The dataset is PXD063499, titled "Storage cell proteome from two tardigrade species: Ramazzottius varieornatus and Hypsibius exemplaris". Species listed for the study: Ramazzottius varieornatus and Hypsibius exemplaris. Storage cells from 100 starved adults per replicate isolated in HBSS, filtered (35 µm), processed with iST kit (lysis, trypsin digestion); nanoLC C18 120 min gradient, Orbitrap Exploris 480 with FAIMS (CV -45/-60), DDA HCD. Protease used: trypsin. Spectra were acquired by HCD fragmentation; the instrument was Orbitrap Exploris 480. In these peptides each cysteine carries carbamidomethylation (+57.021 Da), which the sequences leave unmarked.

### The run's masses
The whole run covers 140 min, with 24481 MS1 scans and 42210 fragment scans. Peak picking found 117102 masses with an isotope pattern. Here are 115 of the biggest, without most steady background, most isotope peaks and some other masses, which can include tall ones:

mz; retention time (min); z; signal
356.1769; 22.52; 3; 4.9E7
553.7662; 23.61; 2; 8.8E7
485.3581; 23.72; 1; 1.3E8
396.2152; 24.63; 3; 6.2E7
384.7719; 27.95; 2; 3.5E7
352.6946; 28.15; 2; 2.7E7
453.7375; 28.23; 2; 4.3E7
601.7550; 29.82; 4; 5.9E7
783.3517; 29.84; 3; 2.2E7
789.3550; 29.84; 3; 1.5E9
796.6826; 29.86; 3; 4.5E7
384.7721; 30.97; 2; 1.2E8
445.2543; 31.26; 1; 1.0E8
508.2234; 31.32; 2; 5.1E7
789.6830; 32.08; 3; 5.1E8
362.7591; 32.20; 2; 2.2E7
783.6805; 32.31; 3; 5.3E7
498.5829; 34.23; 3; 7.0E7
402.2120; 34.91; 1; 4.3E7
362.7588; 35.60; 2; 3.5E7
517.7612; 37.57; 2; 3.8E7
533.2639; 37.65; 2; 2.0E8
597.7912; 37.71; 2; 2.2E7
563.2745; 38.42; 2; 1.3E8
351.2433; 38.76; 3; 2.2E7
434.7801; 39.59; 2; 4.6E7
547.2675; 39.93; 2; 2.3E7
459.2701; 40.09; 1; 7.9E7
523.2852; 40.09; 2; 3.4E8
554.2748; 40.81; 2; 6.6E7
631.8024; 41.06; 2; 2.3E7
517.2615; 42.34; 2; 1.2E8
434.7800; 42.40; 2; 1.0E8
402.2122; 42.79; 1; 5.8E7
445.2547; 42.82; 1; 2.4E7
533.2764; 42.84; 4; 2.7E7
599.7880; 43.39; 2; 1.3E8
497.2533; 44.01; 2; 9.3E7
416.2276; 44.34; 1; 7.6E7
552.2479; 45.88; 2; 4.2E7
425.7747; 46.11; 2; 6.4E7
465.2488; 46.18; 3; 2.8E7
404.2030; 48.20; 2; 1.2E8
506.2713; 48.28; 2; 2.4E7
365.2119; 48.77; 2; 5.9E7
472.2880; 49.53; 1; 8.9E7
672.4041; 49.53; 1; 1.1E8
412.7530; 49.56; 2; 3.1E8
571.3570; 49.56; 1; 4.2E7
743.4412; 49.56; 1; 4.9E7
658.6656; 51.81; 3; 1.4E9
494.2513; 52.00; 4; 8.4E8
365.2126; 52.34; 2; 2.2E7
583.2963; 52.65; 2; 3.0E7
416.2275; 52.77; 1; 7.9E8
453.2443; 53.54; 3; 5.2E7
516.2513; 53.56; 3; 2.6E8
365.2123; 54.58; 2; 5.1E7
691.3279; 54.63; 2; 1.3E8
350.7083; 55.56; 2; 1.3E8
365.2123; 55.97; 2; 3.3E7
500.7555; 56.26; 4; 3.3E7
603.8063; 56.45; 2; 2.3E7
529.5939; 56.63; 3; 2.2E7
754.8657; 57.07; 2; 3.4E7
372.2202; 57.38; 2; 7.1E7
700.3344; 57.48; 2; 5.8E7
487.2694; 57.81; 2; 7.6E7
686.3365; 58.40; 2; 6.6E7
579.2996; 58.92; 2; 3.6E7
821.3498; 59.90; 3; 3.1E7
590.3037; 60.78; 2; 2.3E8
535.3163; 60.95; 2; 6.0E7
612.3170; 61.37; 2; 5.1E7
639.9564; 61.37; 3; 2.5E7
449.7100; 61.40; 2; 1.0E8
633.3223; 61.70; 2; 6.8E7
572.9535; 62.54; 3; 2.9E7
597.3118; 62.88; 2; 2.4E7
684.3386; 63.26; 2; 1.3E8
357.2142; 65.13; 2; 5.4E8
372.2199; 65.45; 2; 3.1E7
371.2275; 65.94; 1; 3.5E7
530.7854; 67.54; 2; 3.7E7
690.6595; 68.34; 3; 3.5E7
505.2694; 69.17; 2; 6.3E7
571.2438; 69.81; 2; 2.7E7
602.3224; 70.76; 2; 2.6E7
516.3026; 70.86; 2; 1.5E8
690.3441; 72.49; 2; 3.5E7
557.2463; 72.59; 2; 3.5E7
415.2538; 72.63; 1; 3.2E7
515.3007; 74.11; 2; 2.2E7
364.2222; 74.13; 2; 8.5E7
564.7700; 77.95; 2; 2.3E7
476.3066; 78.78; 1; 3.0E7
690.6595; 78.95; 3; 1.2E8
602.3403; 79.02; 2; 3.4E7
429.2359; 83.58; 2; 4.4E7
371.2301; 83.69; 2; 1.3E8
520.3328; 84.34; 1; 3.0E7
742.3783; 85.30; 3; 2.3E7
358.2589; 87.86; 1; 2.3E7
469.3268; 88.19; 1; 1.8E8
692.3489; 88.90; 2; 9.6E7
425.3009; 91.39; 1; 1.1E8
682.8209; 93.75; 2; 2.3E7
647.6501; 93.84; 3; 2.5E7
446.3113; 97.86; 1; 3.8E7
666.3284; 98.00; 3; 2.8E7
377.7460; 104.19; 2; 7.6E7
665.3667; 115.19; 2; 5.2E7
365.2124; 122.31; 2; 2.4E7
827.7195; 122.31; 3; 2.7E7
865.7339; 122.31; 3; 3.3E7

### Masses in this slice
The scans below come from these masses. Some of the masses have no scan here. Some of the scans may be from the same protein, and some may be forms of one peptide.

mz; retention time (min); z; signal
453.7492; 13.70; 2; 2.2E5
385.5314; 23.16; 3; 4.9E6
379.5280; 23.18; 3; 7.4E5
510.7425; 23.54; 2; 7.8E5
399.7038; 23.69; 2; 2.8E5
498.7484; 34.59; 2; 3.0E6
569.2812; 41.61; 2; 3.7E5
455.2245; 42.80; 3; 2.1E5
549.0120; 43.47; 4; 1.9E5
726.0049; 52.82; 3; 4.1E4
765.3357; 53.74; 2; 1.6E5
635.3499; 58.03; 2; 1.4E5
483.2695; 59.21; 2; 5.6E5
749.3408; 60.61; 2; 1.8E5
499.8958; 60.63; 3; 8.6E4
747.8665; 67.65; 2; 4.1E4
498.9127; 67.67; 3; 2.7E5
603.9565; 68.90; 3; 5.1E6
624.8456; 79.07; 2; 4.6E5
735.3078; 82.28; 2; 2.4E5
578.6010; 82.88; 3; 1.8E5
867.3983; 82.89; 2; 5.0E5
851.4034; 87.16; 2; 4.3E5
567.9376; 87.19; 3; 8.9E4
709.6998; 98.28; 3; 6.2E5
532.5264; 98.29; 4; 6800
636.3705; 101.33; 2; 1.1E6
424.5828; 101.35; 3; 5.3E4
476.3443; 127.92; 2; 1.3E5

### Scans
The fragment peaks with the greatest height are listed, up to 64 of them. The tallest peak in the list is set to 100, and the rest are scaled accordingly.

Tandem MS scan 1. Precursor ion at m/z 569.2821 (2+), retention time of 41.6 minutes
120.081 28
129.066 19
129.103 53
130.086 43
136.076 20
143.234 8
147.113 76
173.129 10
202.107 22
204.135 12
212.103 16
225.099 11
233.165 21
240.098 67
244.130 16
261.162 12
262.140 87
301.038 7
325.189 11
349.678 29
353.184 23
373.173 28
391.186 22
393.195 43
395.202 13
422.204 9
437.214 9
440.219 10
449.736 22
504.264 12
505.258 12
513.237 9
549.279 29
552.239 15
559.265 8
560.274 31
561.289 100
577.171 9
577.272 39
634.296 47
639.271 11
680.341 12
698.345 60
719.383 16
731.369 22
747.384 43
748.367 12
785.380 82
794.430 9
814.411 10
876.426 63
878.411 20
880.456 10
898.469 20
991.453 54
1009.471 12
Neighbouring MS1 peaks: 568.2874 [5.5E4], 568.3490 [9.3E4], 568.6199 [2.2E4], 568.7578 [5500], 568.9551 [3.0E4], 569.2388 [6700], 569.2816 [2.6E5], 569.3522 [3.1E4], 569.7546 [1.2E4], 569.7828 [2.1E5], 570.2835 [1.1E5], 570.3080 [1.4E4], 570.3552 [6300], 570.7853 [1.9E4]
Sequence: [-17.0265]-QQLSHGIEDK, 99%
Protein: Apolipoprotein B-100 (BV898_00099, A0A1W0XEP6)
Identified fragments: 129.103 is y1-H2O | 130.086 is y1-NH3 | 147.113 is y1 | 212.103 is a2 | 225.099 is internal SH | 240.098 is b2 | 244.130 is y2-H2O | 262.140 is y2 | 325.189 is a3 | 349.678 is y6++ | 353.184 is b3 | 373.173 is y3-H2O | 391.186 is y3 | 393.195 is y7++ | 395.202 is internal LSHG | 422.204 is b4-H2O | 437.214 is internal HGIE | 440.219 is b4 | 449.736 is y8++ | 504.264 is y4 | 505.258 is y9-NH3++ | 549.279 is a5 | 559.265 is b5-H2O | 560.274 is p-H2O++ | 561.289 is y5 | 577.272 is b5 | 634.296 is b6 | 680.341 is y6-H2O | 698.345 is y6 | 719.383 is a7 | 747.384 is b7 | 785.380 is y7 | 876.426 is b8 | 880.456 is y8-H2O | 898.469 is y8 | 991.453 is b9

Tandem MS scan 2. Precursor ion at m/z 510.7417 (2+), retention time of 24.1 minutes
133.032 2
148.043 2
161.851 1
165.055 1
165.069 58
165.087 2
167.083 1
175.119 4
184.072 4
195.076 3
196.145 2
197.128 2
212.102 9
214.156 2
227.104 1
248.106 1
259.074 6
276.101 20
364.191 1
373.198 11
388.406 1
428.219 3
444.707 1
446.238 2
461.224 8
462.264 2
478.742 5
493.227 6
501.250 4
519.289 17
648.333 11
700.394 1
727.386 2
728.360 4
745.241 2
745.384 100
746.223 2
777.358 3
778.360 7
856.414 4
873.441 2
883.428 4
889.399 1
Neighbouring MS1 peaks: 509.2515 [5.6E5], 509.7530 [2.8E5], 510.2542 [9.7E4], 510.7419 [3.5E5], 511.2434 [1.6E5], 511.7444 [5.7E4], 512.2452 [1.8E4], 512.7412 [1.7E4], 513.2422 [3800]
Sequence: M[+15.9949]QPEGSSLR, 99%
Protein: Apolipoprotein B-100 (BV898_00099, A0A1W0XEP6)
Identified fragments: 175.119 is y1 | 212.102 is b2-CH4SO | 227.104 is internal PE | 248.106 is a2 | 259.074 is b2-NH3 | 276.101 is b2 | 364.191 is y7-H2O++ | 373.198 is y7++ | 428.219 is y8-H2O++ | 462.264 is y4 | 478.742 is p-CH4SO++ | 519.289 is y5 | 648.333 is y6 | 728.360 is y7-NH3 | 745.384 is y7 | 856.414 is y8-NH3 | 873.441 is y8

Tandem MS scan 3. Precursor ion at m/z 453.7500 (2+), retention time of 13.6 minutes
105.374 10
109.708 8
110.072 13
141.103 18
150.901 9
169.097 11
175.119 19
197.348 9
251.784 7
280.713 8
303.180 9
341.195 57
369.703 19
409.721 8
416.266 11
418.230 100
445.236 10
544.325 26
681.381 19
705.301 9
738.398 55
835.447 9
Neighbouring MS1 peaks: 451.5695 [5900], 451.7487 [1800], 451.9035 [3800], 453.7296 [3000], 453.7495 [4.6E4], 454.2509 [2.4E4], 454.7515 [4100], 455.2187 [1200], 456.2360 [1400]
Sequence: APGHQLQR, 99%
Protein: Apolipoprotein B-100 (BV898_00099, A0A1W0XEP6)
Identified fragments: 110.072 is imm H | 141.103 is a2 | 169.097 is b2 | 175.119 is y1 | 303.180 is y2 | 341.195 is y5++ | 369.703 is y6++ | 409.721 is y7-NH3++ | 416.266 is y3 | 418.230 is y7++ | 445.236 is p-NH3++ | 544.325 is y4 | 681.381 is y5 | 738.398 is y6 | 835.447 is y7

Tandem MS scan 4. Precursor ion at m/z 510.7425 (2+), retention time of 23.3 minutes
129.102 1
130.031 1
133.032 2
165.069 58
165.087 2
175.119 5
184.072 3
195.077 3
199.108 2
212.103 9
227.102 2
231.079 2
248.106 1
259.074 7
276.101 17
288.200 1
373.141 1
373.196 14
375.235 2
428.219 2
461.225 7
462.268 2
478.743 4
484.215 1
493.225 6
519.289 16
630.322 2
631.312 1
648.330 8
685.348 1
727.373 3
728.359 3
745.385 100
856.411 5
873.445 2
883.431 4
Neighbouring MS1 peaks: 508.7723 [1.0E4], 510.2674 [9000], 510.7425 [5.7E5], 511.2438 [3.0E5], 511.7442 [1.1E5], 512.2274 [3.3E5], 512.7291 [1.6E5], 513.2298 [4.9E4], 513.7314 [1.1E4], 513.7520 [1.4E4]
The same precursor as scan 2. Recurring here: scan 2's b2, y1, y4, y5, y6, y7, y7++ and y8.
Sequence: M[+15.9949]QPEGSSLR, 99%
Protein: Apolipoprotein B-100 (BV898_00099, A0A1W0XEP6)
Identified fragments: 175.119 is y1 | 199.108 is internal PE-CO | 212.103 is b2-CH4SO | 227.102 is internal PE | 248.106 is a2 | 259.074 is b2-NH3 | 276.101 is b2 | 288.200 is y2 | 373.196 is y7++ | 375.235 is y3 | 428.219 is y8-H2O++ | 462.268 is y4 | 478.743 is p-CH4SO++ | 519.289 is y5 | 630.322 is y6-H2O | 648.330 is y6 | 727.373 is y7-H2O | 728.359 is y7-NH3 | 745.385 is y7 | 856.411 is y8-NH3 | 873.445 is y8

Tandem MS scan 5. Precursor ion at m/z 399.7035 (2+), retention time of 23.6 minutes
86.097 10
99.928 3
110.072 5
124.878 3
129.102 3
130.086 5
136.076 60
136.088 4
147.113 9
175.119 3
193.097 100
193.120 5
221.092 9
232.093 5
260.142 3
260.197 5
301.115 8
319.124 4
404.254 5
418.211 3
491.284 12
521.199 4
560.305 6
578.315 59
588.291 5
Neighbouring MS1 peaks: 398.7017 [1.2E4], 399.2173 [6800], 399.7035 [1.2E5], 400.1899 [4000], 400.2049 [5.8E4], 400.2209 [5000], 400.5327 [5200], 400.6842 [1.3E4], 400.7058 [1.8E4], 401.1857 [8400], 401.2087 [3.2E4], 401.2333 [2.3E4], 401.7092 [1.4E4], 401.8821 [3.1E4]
Sequence: GYSSGSIK, 90%
Protein: Apolipoprotein B-100 (BV898_00099, A0A1W0XEP6)
Identified fragments: 86.097 is imm L/I | 129.102 is y1-H2O | 130.086 is y1-NH3 | 136.076 is imm Y | 147.113 is y1 | 193.097 is a2 | 221.092 is b2 | 232.093 is internal SSG | 260.197 is y2 | 319.124 is internal SSGS | 404.254 is y4 | 491.284 is y5 | 521.199 is b6-H2O | 560.305 is y6-H2O | 578.315 is y6

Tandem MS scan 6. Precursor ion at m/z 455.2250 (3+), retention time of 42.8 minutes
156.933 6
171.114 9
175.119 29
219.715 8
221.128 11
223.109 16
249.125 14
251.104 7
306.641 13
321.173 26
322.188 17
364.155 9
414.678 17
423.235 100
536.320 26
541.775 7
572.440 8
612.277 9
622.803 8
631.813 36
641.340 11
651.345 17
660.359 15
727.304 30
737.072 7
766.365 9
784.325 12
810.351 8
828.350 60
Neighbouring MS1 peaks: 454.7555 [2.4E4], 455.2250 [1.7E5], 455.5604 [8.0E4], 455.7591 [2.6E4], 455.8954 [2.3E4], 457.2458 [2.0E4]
Sequence: TPRQDDDITFR, 99%
Protein: Apolipoprotein B-100 (BV898_00099, A0A1W0XEP6)
Identified fragments: 171.114 is a2 | 175.119 is y1 | 221.128 is internal TF-CO | 249.125 is internal TF | 322.188 is y2 | 414.678 is b7++ | 423.235 is y3 | 536.320 is y4 | 612.277 is internal PRQDD | 622.803 is y10-H2O++ | 631.813 is y10++ | 651.345 is y5 | 727.304 is internal PRQDDD | 766.365 is y6 | 828.350 is b7

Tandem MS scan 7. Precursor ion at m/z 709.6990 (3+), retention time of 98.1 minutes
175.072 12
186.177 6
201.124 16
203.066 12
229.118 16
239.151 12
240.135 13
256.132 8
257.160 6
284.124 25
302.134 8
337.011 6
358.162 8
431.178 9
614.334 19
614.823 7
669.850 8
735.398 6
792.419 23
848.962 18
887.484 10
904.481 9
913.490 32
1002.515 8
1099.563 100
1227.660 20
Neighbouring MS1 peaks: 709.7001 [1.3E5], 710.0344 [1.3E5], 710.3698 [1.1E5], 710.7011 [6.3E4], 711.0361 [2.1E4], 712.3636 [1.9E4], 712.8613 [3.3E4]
Sequence: DSVELDIQKPDEELDLIR, 90%
Protein: Apolipoprotein B-100 (BV898_00099, A0A1W0XEP6)
Identified fragments: 175.072 is a2 | 201.124 is internal VE-CO | 203.066 is b2 | 229.118 is internal VE | 257.160 is internal QK | 284.124 is b3-H2O | 302.134 is b3 | 358.162 is internal ELD | 431.178 is b4 | 614.334 is y10++ | 669.850 is y11-NH3++ | 792.419 is y13++ | 848.962 is y14++ | 887.484 is y7 | 904.481 is y15-H2O++ | 913.490 is y15++ | 1002.515 is y8 | 1099.563 is y9 | 1227.660 is y10

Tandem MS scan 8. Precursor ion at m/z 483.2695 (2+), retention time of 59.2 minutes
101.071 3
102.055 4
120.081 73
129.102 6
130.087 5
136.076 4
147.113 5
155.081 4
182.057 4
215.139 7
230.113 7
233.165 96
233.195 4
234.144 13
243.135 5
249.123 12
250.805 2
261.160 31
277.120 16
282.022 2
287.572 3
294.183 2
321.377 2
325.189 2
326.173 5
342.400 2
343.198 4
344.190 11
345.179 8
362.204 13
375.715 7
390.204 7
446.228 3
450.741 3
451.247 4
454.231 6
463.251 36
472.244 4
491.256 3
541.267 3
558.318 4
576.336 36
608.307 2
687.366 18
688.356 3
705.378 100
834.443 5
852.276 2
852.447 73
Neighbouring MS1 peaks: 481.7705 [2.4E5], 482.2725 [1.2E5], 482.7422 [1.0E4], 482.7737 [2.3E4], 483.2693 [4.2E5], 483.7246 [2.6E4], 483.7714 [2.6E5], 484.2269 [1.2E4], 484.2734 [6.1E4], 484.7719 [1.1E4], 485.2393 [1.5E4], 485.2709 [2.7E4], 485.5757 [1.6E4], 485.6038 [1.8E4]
Sequence: IFELTQSK, 99%
Protein: Apolipoprotein B-100 (BV898_00099, A0A1W0XEP6)
Identified fragments: 101.071 is imm Q | 102.055 is imm E | 120.081 is imm F | 129.102 is y1-H2O | 130.087 is y1-NH3 | 147.113 is y1 | 215.139 is internal LT | 230.113 is internal TQ | 233.165 is a2 | 234.144 is y2 | 243.135 is internal EL | 249.123 is internal FE-CO | 261.160 is b2 | 277.120 is internal FE | 325.189 is internal LTQ-H2O | 343.198 is internal LTQ | 344.190 is y3-H2O | 345.179 is y3-NH3 | 362.204 is y3 | 390.204 is b3 | 446.228 is y4-NH3 | 463.251 is y4 | 472.244 is internal ELTQ | 576.336 is y5 | 687.366 is y6-H2O | 688.356 is y6-NH3 | 705.378 is y6 | 834.443 is y7-H2O | 852.447 is y7

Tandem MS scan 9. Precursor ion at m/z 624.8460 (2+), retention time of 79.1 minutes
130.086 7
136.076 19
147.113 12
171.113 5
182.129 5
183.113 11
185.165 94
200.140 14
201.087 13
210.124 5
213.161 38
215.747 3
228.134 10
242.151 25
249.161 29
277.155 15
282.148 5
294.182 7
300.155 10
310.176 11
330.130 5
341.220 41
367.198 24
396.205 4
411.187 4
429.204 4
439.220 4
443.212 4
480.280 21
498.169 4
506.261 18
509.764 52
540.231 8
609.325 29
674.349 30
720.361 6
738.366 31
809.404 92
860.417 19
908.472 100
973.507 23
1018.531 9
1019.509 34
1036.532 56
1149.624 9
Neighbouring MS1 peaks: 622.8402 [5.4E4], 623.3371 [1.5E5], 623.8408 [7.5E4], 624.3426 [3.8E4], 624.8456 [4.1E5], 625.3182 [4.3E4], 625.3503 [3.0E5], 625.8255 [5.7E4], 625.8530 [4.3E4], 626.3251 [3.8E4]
Sequence: VLQVAEELGYK, 99%
Protein: Apolipoprotein B-100 (BV898_00099, A0A1W0XEP6)
Identified fragments: 130.086 is y1-NH3 | 136.076 is imm Y | 147.113 is y1 | 171.113 is internal VA | 185.165 is a2 | 200.140 is internal QV-CO | 201.087 is internal AE | 213.161 is b2 | 228.134 is internal QV | 242.151 is internal LQ | 282.148 is internal VAE-H2O | 300.155 is internal VAE | 310.176 is y2 | 330.130 is internal AEE | 341.220 is b3 | 367.198 is y3 | 396.205 is y7-H2O++ | 443.212 is internal AEEL | 480.280 is y4 | 509.764 is y9-H2O++ | 609.325 is y5 | 720.361 is y6-H2O | 738.366 is y6 | 809.404 is y7 | 908.472 is y8 | 1018.531 is y9-H2O | 1019.509 is y9-NH3 | 1036.532 is y9 | 1149.624 is y10

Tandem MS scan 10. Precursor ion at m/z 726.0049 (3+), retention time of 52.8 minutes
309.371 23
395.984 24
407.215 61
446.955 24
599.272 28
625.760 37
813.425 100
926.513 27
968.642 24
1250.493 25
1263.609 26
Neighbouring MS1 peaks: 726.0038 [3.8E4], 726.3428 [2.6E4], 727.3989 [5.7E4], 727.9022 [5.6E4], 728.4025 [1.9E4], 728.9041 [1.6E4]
Sequence: [-17.0265]-QHNHVQM[+15.9949]NFDIPQQSTPR, 60%
Protein: Apolipoprotein B-100 (BV898_00099, A0A1W0XEP6), if the peptide is right
Identified fragments: 407.215 is y7++ | 599.272 is b5 | 625.760 is b10++ | 813.425 is y7 | 926.513 is y8 | 1250.493 is b10

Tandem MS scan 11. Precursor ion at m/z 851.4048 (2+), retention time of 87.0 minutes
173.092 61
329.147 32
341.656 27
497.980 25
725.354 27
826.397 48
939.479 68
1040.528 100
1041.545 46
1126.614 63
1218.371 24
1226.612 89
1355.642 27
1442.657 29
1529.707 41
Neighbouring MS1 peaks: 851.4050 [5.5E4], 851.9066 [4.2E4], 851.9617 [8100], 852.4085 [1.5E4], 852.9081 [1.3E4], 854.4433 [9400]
Sequence: TASSEWTLTNEFTSK, 99%
Protein: Apolipoprotein B-100 (BV898_00099, A0A1W0XEP6)
Identified fragments: 173.092 is b2 | 329.147 is b4-H2O | 725.354 is y6 | 826.397 is y7 | 939.479 is y8 | 1040.528 is y9 | 1226.612 is y10 | 1355.642 is y11 | 1442.657 is y12 | 1529.707 is y13

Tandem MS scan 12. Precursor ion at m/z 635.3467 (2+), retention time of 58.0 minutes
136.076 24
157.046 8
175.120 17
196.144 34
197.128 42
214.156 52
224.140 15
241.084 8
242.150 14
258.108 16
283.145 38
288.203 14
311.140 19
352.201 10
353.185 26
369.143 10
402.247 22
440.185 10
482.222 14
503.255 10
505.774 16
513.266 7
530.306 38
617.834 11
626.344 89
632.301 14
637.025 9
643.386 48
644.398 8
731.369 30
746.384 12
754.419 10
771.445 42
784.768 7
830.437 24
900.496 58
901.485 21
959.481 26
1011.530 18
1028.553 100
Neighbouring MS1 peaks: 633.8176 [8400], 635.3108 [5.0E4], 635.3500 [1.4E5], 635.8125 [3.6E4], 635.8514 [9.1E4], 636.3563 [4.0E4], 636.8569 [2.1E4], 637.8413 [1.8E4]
Sequence: QIQEQLQNLR, 99%
Protein: Apolipoprotein B-100 (BV898_00099, A0A1W0XEP6)
Identified fragments: 175.120 is y1 | 214.156 is a2 | 224.140 is b2-H2O | 242.150 is b2 | 258.108 is internal QE | 288.203 is y2 | 352.201 is b3-H2O | 353.185 is b3-NH3 | 402.247 is y3 | 482.222 is b4-NH3 | 505.774 is y8-H2O++ | 530.306 is y4 | 626.344 is p-H2O++ | 643.386 is y5 | 754.419 is y6-NH3 | 771.445 is y6 | 900.496 is y7 | 1011.530 is y8-NH3 | 1028.553 is y8

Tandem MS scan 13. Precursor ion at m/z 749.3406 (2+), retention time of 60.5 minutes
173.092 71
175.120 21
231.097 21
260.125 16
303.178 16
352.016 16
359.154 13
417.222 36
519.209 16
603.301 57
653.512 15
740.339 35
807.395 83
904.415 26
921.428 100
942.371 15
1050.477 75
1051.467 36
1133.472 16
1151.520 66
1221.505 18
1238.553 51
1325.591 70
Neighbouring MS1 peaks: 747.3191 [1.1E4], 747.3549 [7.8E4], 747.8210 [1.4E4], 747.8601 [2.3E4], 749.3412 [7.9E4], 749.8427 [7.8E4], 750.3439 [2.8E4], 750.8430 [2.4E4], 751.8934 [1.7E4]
Sequence: TASSTENGFWNQR, 99%
Protein: Apolipoprotein B-100 (BV898_00099, A0A1W0XEP6)
Identified fragments: 173.092 is b2 | 175.120 is y1 | 231.097 is internal TE | 260.125 is b3 | 303.178 is y2 | 417.222 is y3 | 603.301 is y4 | 740.339 is p-H2O++ | 807.395 is y6 | 904.415 is y7-NH3 | 921.428 is y7 | 1050.477 is y8 | 1151.520 is y9 | 1238.553 is y10 | 1325.591 is y11

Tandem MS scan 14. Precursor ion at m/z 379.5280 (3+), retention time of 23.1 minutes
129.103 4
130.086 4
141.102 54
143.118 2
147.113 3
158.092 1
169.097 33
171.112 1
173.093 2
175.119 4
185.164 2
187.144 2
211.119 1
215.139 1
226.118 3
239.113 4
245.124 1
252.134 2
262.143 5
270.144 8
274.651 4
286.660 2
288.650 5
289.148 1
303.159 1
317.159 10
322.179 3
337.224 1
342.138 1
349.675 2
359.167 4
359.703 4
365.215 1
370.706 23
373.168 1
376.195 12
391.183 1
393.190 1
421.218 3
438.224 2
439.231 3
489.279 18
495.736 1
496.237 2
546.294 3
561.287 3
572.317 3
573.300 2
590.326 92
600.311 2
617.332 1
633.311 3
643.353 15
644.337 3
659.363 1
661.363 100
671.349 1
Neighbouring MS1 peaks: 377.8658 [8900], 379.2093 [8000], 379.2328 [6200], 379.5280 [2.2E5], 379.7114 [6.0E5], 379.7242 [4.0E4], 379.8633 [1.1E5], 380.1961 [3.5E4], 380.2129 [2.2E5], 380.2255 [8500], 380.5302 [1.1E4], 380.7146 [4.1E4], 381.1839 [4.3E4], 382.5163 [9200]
Sequence: QQLS[-18.0106]HGIEDK, 30%
Protein: Apolipoprotein B-100 (BV898_00099, A0A1W0XEP6), if the peptide is right
Identified fragments: 129.103 is y1-H2O | 130.086 is y1-NH3 | 147.113 is y1 | 239.113 is b2-H2O | 262.143 is y2 | 288.650 is b5++ | 317.159 is b6++ | 349.675 is y6++ | 373.168 is y3-H2O | 391.183 is y3 | 421.218 is b4-H2O | 438.224 is b8++ | 439.231 is b4 | 495.736 is b9++ | 496.237 is b9++ 13C | 561.287 is y5 | 633.311 is b6

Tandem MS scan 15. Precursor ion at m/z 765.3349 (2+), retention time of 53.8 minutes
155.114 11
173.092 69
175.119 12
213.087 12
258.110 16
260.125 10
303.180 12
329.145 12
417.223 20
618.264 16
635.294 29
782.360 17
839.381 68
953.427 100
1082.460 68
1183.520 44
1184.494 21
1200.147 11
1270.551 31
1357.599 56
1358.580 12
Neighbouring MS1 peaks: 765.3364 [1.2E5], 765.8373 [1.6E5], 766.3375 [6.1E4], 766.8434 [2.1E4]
Relative to scan 13, the neutral mass is about 31.99 Da heavier. Recurring here: that scan's b2, b3, y1, y2 and y3. Shifted by that mass: that scan's y4 to 635.294, y6 to 839.381, y7 to 953.427, y8 to 1082.460, y9 to 1183.520.
Sequence: TASSTENGFW[+31.9898]NQR, 90%
Protein: Apolipoprotein B-100 (BV898_00099, A0A1W0XEP6)
Identified fragments: 173.092 is b2 | 175.119 is y1 | 260.125 is b3 | 303.180 is y2 | 329.145 is b4-H2O | 417.223 is y3 | 618.264 is y4-NH3 | 635.294 is y4 | 782.360 is y5 | 839.381 is y6 | 953.427 is y7 | 1082.460 is y8 | 1183.520 is y9 | 1270.551 is y10

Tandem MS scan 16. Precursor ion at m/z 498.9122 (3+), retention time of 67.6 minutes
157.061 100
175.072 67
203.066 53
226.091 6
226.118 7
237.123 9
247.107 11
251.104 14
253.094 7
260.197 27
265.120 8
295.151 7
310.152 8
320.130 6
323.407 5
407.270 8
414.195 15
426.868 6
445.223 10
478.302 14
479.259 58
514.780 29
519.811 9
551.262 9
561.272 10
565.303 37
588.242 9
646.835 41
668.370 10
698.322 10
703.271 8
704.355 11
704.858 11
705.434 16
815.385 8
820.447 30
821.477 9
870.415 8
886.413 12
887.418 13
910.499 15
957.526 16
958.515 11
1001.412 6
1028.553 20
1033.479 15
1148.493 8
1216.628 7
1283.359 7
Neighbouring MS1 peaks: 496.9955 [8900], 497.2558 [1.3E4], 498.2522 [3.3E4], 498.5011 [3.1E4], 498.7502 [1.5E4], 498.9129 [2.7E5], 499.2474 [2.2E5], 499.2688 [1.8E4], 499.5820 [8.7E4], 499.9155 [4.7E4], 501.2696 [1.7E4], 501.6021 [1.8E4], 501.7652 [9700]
Sequence: SDYTAHDVQAFIK, 99%
Protein: Apolipoprotein B-100 (BV898_00099, A0A1W0XEP6)
Identified fragments: 175.072 is a2 | 203.066 is b2 | 237.123 is internal YT-CO | 247.107 is internal YT-H2O | 253.094 is internal HD | 260.197 is y2 | 265.120 is internal YT | 310.152 is internal TAH | 407.270 is y3 | 414.195 is internal DVQA | 478.302 is y4 | 479.259 is y8++ | 514.780 is y9++ | 565.303 is y10++ | 646.835 is y11++ | 704.355 is y12++ | 704.858 is y12++ 13C | 705.434 is y6 | 820.447 is y7 | 957.526 is y8 | 1028.553 is y9

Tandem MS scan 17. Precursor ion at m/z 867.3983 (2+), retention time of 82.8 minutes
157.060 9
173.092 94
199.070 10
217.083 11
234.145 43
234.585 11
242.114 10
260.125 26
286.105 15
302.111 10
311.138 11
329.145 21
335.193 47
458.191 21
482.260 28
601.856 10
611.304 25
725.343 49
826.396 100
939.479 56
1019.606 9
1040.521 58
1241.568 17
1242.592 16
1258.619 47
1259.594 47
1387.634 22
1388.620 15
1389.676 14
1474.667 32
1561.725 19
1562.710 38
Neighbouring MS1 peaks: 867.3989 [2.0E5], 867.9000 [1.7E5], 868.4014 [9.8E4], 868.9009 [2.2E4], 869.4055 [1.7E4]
Compared with scan 11, the neutral mass is about 31.99 Da heavier. Shared peaks include scan 11's b2, y6, y7, y8 and y9. Moved by the same mass: scan 11's y11 to 1387.634, y12 to 1474.667.
Sequence: TASSEW[+31.9898]TLTNEFTSK, 90%
Protein: Apolipoprotein B-100 (BV898_00099, A0A1W0XEP6)
Identified fragments: 173.092 is b2 | 199.070 is internal SE-H2O | 217.083 is internal SE | 234.145 is y2 | 242.114 is b3-H2O | 260.125 is b3 | 329.145 is b4-H2O | 335.193 is y3 | 458.191 is b5-H2O | 482.260 is y4 | 611.304 is y5 | 725.343 is y6 | 826.396 is y7 | 939.479 is y8 | 1040.521 is y9 | 1241.568 is y10-NH3 | 1387.634 is y11 | 1474.667 is y12

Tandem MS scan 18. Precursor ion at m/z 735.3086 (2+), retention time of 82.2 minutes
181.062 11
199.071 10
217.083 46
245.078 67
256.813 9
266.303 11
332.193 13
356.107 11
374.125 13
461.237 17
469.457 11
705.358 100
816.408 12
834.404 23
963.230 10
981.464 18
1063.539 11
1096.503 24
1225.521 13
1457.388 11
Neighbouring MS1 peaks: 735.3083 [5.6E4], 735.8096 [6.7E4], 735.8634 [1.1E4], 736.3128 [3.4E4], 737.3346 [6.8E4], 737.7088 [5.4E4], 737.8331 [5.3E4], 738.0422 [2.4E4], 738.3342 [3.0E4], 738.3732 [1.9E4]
Sequence: DEEDFEPFENAK, 99%
Protein: Apolipoprotein B-100 (BV898_00099, A0A1W0XEP6)
Identified fragments: 217.083 is a2 | 245.078 is b2 | 332.193 is y3 | 356.107 is b3-H2O | 374.125 is b3 | 461.237 is y4 | 705.358 is y6 | 834.404 is y7 | 981.464 is y8 | 1096.503 is y9

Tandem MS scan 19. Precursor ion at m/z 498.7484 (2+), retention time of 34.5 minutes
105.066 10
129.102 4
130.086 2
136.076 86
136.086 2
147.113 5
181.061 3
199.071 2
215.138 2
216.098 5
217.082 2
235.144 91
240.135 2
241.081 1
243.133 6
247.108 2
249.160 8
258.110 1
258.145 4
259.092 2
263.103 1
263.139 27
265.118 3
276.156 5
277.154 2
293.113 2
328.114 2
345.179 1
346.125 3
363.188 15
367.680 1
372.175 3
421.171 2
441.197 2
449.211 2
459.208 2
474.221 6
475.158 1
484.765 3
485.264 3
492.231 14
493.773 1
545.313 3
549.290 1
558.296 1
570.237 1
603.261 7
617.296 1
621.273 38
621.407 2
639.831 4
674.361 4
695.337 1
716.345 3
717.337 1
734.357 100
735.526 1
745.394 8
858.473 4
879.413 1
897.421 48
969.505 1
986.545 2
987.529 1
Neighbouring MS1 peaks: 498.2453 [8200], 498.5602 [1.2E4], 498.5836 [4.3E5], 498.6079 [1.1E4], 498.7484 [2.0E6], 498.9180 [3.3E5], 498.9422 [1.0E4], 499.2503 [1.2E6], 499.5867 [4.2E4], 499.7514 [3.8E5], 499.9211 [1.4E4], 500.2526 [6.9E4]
Sequence: VYIEESEK, 99%
Protein: Apolipoprotein B-100 (BV898_00099, A0A1W0XEP6)
Identified fragments: 129.102 is y1-H2O | 130.086 is y1-NH3 | 136.076 is imm Y | 147.113 is y1 | 199.071 is internal ES-H2O | 215.138 is internal IE-CO | 217.082 is internal ES | 235.144 is a2 | 241.081 is internal EE-H2O | 243.133 is internal IE | 249.160 is internal YI-CO | 258.145 is y2-H2O | 259.092 is internal EE | 263.139 is b2 | 276.156 is y2 | 277.154 is internal YI | 328.114 is internal EES-H2O | 345.179 is y3-H2O | 346.125 is internal EES | 363.188 is y3 | 367.680 is y6++ | 372.175 is internal IEE | 449.211 is y7++ | 459.208 is internal IEES | 474.221 is y4-H2O | 492.231 is y4 | 603.261 is y5-H2O | 621.273 is y5 | 716.345 is y6-H2O | 717.337 is y6-NH3 | 734.357 is y6 | 879.413 is y7-H2O | 897.421 is y7
Looks chimeric with: SQYEQLAEQNRK [z=3] - 216.098 is b2 | 545.313 is y4 | 674.361 is y5 | 745.394 is y6 | 986.545 is y8

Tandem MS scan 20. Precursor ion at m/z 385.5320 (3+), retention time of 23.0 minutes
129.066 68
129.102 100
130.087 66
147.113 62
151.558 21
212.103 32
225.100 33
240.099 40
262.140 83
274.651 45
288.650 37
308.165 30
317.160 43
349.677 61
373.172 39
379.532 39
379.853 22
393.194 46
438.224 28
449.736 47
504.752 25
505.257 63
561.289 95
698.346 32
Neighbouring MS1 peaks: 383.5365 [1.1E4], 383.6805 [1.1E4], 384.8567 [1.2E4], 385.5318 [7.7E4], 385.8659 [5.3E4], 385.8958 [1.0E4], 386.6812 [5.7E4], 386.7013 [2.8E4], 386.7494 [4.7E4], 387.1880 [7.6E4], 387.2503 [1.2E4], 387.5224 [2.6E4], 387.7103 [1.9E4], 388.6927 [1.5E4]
Against scan 1, the neutral mass is about 17.02 Da heavier. Recurring here: that scan's y1, y2, y5, y6, y6++, y7++ and y8++.
Sequence: QQLSHGIEDK, 99%
Protein: Apolipoprotein B-100 (BV898_00099, A0A1W0XEP6)
Identified fragments: 129.102 is y1-H2O | 130.087 is y1-NH3 | 147.113 is y1 | 225.100 is internal SH | 240.099 is b2-NH3 | 262.140 is y2 | 288.650 is b5-H2O++ | 317.160 is b6-H2O++ | 349.677 is y6++ | 373.172 is y3-H2O | 379.532 is p-H2O+++ | 379.853 is p-NH3+++ | 393.194 is y7++ | 438.224 is b8-H2O++ | 449.736 is y8++ | 505.257 is y9-NH3++ | 561.289 is y5 | 698.346 is y6

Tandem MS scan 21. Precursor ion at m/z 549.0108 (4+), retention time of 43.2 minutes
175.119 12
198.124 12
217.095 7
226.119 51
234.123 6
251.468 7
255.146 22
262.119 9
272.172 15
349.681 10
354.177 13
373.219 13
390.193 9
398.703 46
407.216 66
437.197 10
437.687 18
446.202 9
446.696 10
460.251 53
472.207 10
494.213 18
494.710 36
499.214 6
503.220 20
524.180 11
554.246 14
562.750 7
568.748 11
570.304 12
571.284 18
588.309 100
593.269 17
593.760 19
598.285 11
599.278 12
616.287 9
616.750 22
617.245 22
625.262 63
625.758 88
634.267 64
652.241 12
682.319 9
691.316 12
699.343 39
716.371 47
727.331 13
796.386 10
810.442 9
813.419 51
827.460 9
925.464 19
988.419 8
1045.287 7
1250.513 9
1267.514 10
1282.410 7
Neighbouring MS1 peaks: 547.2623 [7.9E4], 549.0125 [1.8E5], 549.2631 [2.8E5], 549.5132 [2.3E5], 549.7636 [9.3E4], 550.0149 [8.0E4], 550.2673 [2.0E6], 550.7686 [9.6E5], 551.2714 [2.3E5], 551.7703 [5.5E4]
Sequence: QHNHVQM[+15.9949]NFDIPQQSTPR, 99%
Protein: Apolipoprotein B-100 (BV898_00099, A0A1W0XEP6)
Identified fragments: 175.119 is y1 | 198.124 is internal PQ-CO | 226.119 is internal PQ | 234.123 is internal NF-CO | 255.146 is y2-NH3 | 262.119 is internal NF | 272.172 is y2 | 349.681 is y6-H2O++ | 354.177 is internal PQQ | 373.219 is y3 | 398.703 is y7-NH3++ | 407.216 is y7++ | 437.197 is b7-H2O++ | 437.687 is b7-NH3++ | 446.202 is b7++ | 460.251 is y4 | 494.213 is b8-H2O++ | 494.710 is b8-NH3++ | 499.214 is b4-H2O | 503.220 is b8++ | 524.180 is internal M[+15.9949]NFD | 570.304 is y5-H2O | 571.284 is y5-NH3 | 588.309 is y5 | 598.285 is b5-H2O | 599.278 is b5-NH3 | 616.287 is b5 | 625.262 is b10-H2O++ | 625.758 is b10-NH3++ | 634.267 is b10++ | 699.343 is y6-NH3 | 716.371 is y6 | 727.331 is b6-NH3 | 796.386 is y7-NH3 | 813.419 is y7 | 988.419 is b8-NH3 | 1250.513 is b10-NH3 | 1267.514 is b10

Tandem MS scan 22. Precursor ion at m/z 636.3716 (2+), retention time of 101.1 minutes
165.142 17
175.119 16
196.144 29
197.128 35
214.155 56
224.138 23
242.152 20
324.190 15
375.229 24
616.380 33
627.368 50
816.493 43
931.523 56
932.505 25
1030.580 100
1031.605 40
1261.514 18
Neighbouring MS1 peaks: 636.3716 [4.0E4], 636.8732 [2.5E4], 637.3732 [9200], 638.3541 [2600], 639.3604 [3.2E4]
Sequence: QIVDSLLQSIR, 95%
Protein: Apolipoprotein B-100 (BV898_00099, A0A1W0XEP6)
Identified fragments: 175.119 is y1 | 214.155 is a2 | 224.138 is b2-H2O | 242.152 is b2 | 324.190 is b3-NH3 | 375.229 is y3 | 616.380 is y5 | 627.368 is p-H2O++ | 816.493 is y7 | 931.523 is y8 | 1030.580 is y9

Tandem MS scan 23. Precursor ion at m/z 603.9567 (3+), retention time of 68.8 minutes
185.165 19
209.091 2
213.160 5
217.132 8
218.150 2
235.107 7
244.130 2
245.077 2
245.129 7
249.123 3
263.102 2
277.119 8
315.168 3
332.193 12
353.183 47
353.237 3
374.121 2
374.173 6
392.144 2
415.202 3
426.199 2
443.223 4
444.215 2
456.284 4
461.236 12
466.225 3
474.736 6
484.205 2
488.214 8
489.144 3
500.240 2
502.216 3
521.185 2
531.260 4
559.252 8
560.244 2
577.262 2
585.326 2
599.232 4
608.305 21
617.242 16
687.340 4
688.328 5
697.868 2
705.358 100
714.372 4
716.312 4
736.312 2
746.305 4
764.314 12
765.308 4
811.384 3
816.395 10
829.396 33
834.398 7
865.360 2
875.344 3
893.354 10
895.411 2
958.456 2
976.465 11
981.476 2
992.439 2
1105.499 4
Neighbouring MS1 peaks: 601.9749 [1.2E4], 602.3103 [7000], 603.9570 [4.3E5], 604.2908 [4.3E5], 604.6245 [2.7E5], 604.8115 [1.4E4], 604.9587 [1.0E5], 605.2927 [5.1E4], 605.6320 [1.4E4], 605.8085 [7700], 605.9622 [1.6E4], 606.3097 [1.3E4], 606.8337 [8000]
Relative to scan 18, the neutral mass is about 340.25 Da heavier. Shared peaks include that scan's y3, y4, y6, y7 and y8. Shifted by that mass: scan 18's b2 to 585.326 (b5 here), b3 to 714.372 (b6 here).
Sequence: LVKDEEDFEPFENAK, 99%
Protein: Apolipoprotein B-100 (BV898_00099, A0A1W0XEP6)
Identified fragments: 185.165 is a2 | 213.160 is b2 | 217.132 is internal PF-CO | 218.150 is y2 | 235.107 is internal DF-CO | 244.130 is internal KD | 245.077 is internal DE | 245.129 is internal PF | 249.123 is internal FE-CO | 263.102 is internal DF | 277.119 is internal FE | 315.168 is y3-NH3 | 332.193 is y3 | 353.183 is y6++ | 374.121 is internal DEE | 374.173 is internal FEP | 392.144 is internal EDF | 415.202 is b7++ | 443.223 is y4-H2O | 444.215 is y4-NH3 | 456.284 is b4 | 461.236 is y4 | 488.214 is internal PFEN | 489.144 is internal DEED | 502.216 is internal KDEE | 521.185 is internal EEDF | 559.252 is internal PFENA | 585.326 is b5 | 608.305 is y5 | 687.340 is y6-H2O | 688.328 is y6-NH3 | 705.358 is y6 | 714.372 is b6 | 811.384 is b7-H2O | 816.395 is y7-H2O | 829.396 is b7 | 834.398 is y7 | 958.456 is b8-H2O | 976.465 is b8 | 981.476 is y8 | 1105.499 is b9

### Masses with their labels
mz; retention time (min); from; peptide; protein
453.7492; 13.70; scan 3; APGHQLQR; Apolipoprotein B-100 (A0A1W0XEP6)
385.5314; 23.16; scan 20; QQLSHGIEDK; Apolipoprotein B-100 (A0A1W0XEP6)
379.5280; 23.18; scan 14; QQLS[-18.0106]HGIEDK (only a guess); Apolipoprotein B-100 (A0A1W0XEP6), if the peptide is right
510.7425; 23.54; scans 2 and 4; M[+15.9949]QPEGSSLR; Apolipoprotein B-100 (A0A1W0XEP6)
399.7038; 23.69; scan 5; GYSSGSIK; Apolipoprotein B-100 (A0A1W0XEP6)
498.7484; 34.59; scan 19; VYIEESEK; Apolipoprotein B-100 (A0A1W0XEP6)
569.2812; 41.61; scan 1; [-17.0265]-QQLSHGIEDK; Apolipoprotein B-100 (A0A1W0XEP6)
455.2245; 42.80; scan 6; TPRQDDDITFR; Apolipoprotein B-100 (A0A1W0XEP6)
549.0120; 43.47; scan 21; QHNHVQM[+15.9949]NFDIPQQSTPR; Apolipoprotein B-100 (A0A1W0XEP6)
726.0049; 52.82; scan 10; [-17.0265]-QHNHVQM[+15.9949]NFDIPQQSTPR (uncertain); Apolipoprotein B-100 (A0A1W0XEP6), if the peptide is right
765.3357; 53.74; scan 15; TASSTENGFW[+31.9898]NQR; Apolipoprotein B-100 (A0A1W0XEP6)
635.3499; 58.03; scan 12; QIQEQLQNLR; Apolipoprotein B-100 (A0A1W0XEP6)
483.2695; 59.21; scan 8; IFELTQSK; Apolipoprotein B-100 (A0A1W0XEP6)
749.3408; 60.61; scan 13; TASSTENGFWNQR; Apolipoprotein B-100 (A0A1W0XEP6)
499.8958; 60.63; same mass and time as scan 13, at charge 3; TASSTENGFWNQR; Apolipoprotein B-100 (A0A1W0XEP6)
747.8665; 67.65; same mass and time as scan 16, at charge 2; SDYTAHDVQAFIK; Apolipoprotein B-100 (A0A1W0XEP6)
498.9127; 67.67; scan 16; SDYTAHDVQAFIK; Apolipoprotein B-100 (A0A1W0XEP6)
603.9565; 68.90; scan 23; LVKDEEDFEPFENAK; Apolipoprotein B-100 (A0A1W0XEP6)
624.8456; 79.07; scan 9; VLQVAEELGYK; Apolipoprotein B-100 (A0A1W0XEP6)
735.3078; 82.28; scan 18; DEEDFEPFENAK; Apolipoprotein B-100 (A0A1W0XEP6)
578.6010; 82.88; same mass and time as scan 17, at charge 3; TASSEW[+31.9898]TLTNEFTSK; Apolipoprotein B-100 (A0A1W0XEP6)
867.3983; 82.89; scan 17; TASSEW[+31.9898]TLTNEFTSK; Apolipoprotein B-100 (A0A1W0XEP6)
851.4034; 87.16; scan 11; TASSEWTLTNEFTSK; Apolipoprotein B-100 (A0A1W0XEP6)
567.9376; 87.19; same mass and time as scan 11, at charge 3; TASSEWTLTNEFTSK; Apolipoprotein B-100 (A0A1W0XEP6)
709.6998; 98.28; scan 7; DSVELDIQKPDEELDLIR; Apolipoprotein B-100 (A0A1W0XEP6)
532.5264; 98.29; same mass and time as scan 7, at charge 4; DSVELDIQKPDEELDLIR; Apolipoprotein B-100 (A0A1W0XEP6)
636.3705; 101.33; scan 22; QIVDSLLQSIR; Apolipoprotein B-100 (A0A1W0XEP6)
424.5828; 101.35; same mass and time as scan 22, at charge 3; QIVDSLLQSIR; Apolipoprotein B-100 (A0A1W0XEP6)
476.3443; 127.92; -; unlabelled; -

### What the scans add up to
- Scans 1, 2, 3, 4, 5, 6, 7, 8, 9, 11, 12, 13, 15, 16, 17, 18, 19, 20, 21, 22 and 23: 17 peptides of Apolipoprotein B-100 (BV898_00099, A0A1W0XEP6). These scans cover residues 564-573, 798-808, 822-829, 941-950, 1000-1010, 1171-1179, 1230-1247, 1254-1268, 1314-1321, 1348-1355, 1366-1383, 1427-1434, 1516-1528, 1620-1634, 1682-1692 and 1708-1720 of its 3079 residues. Scans 10 and 14 may belong here too.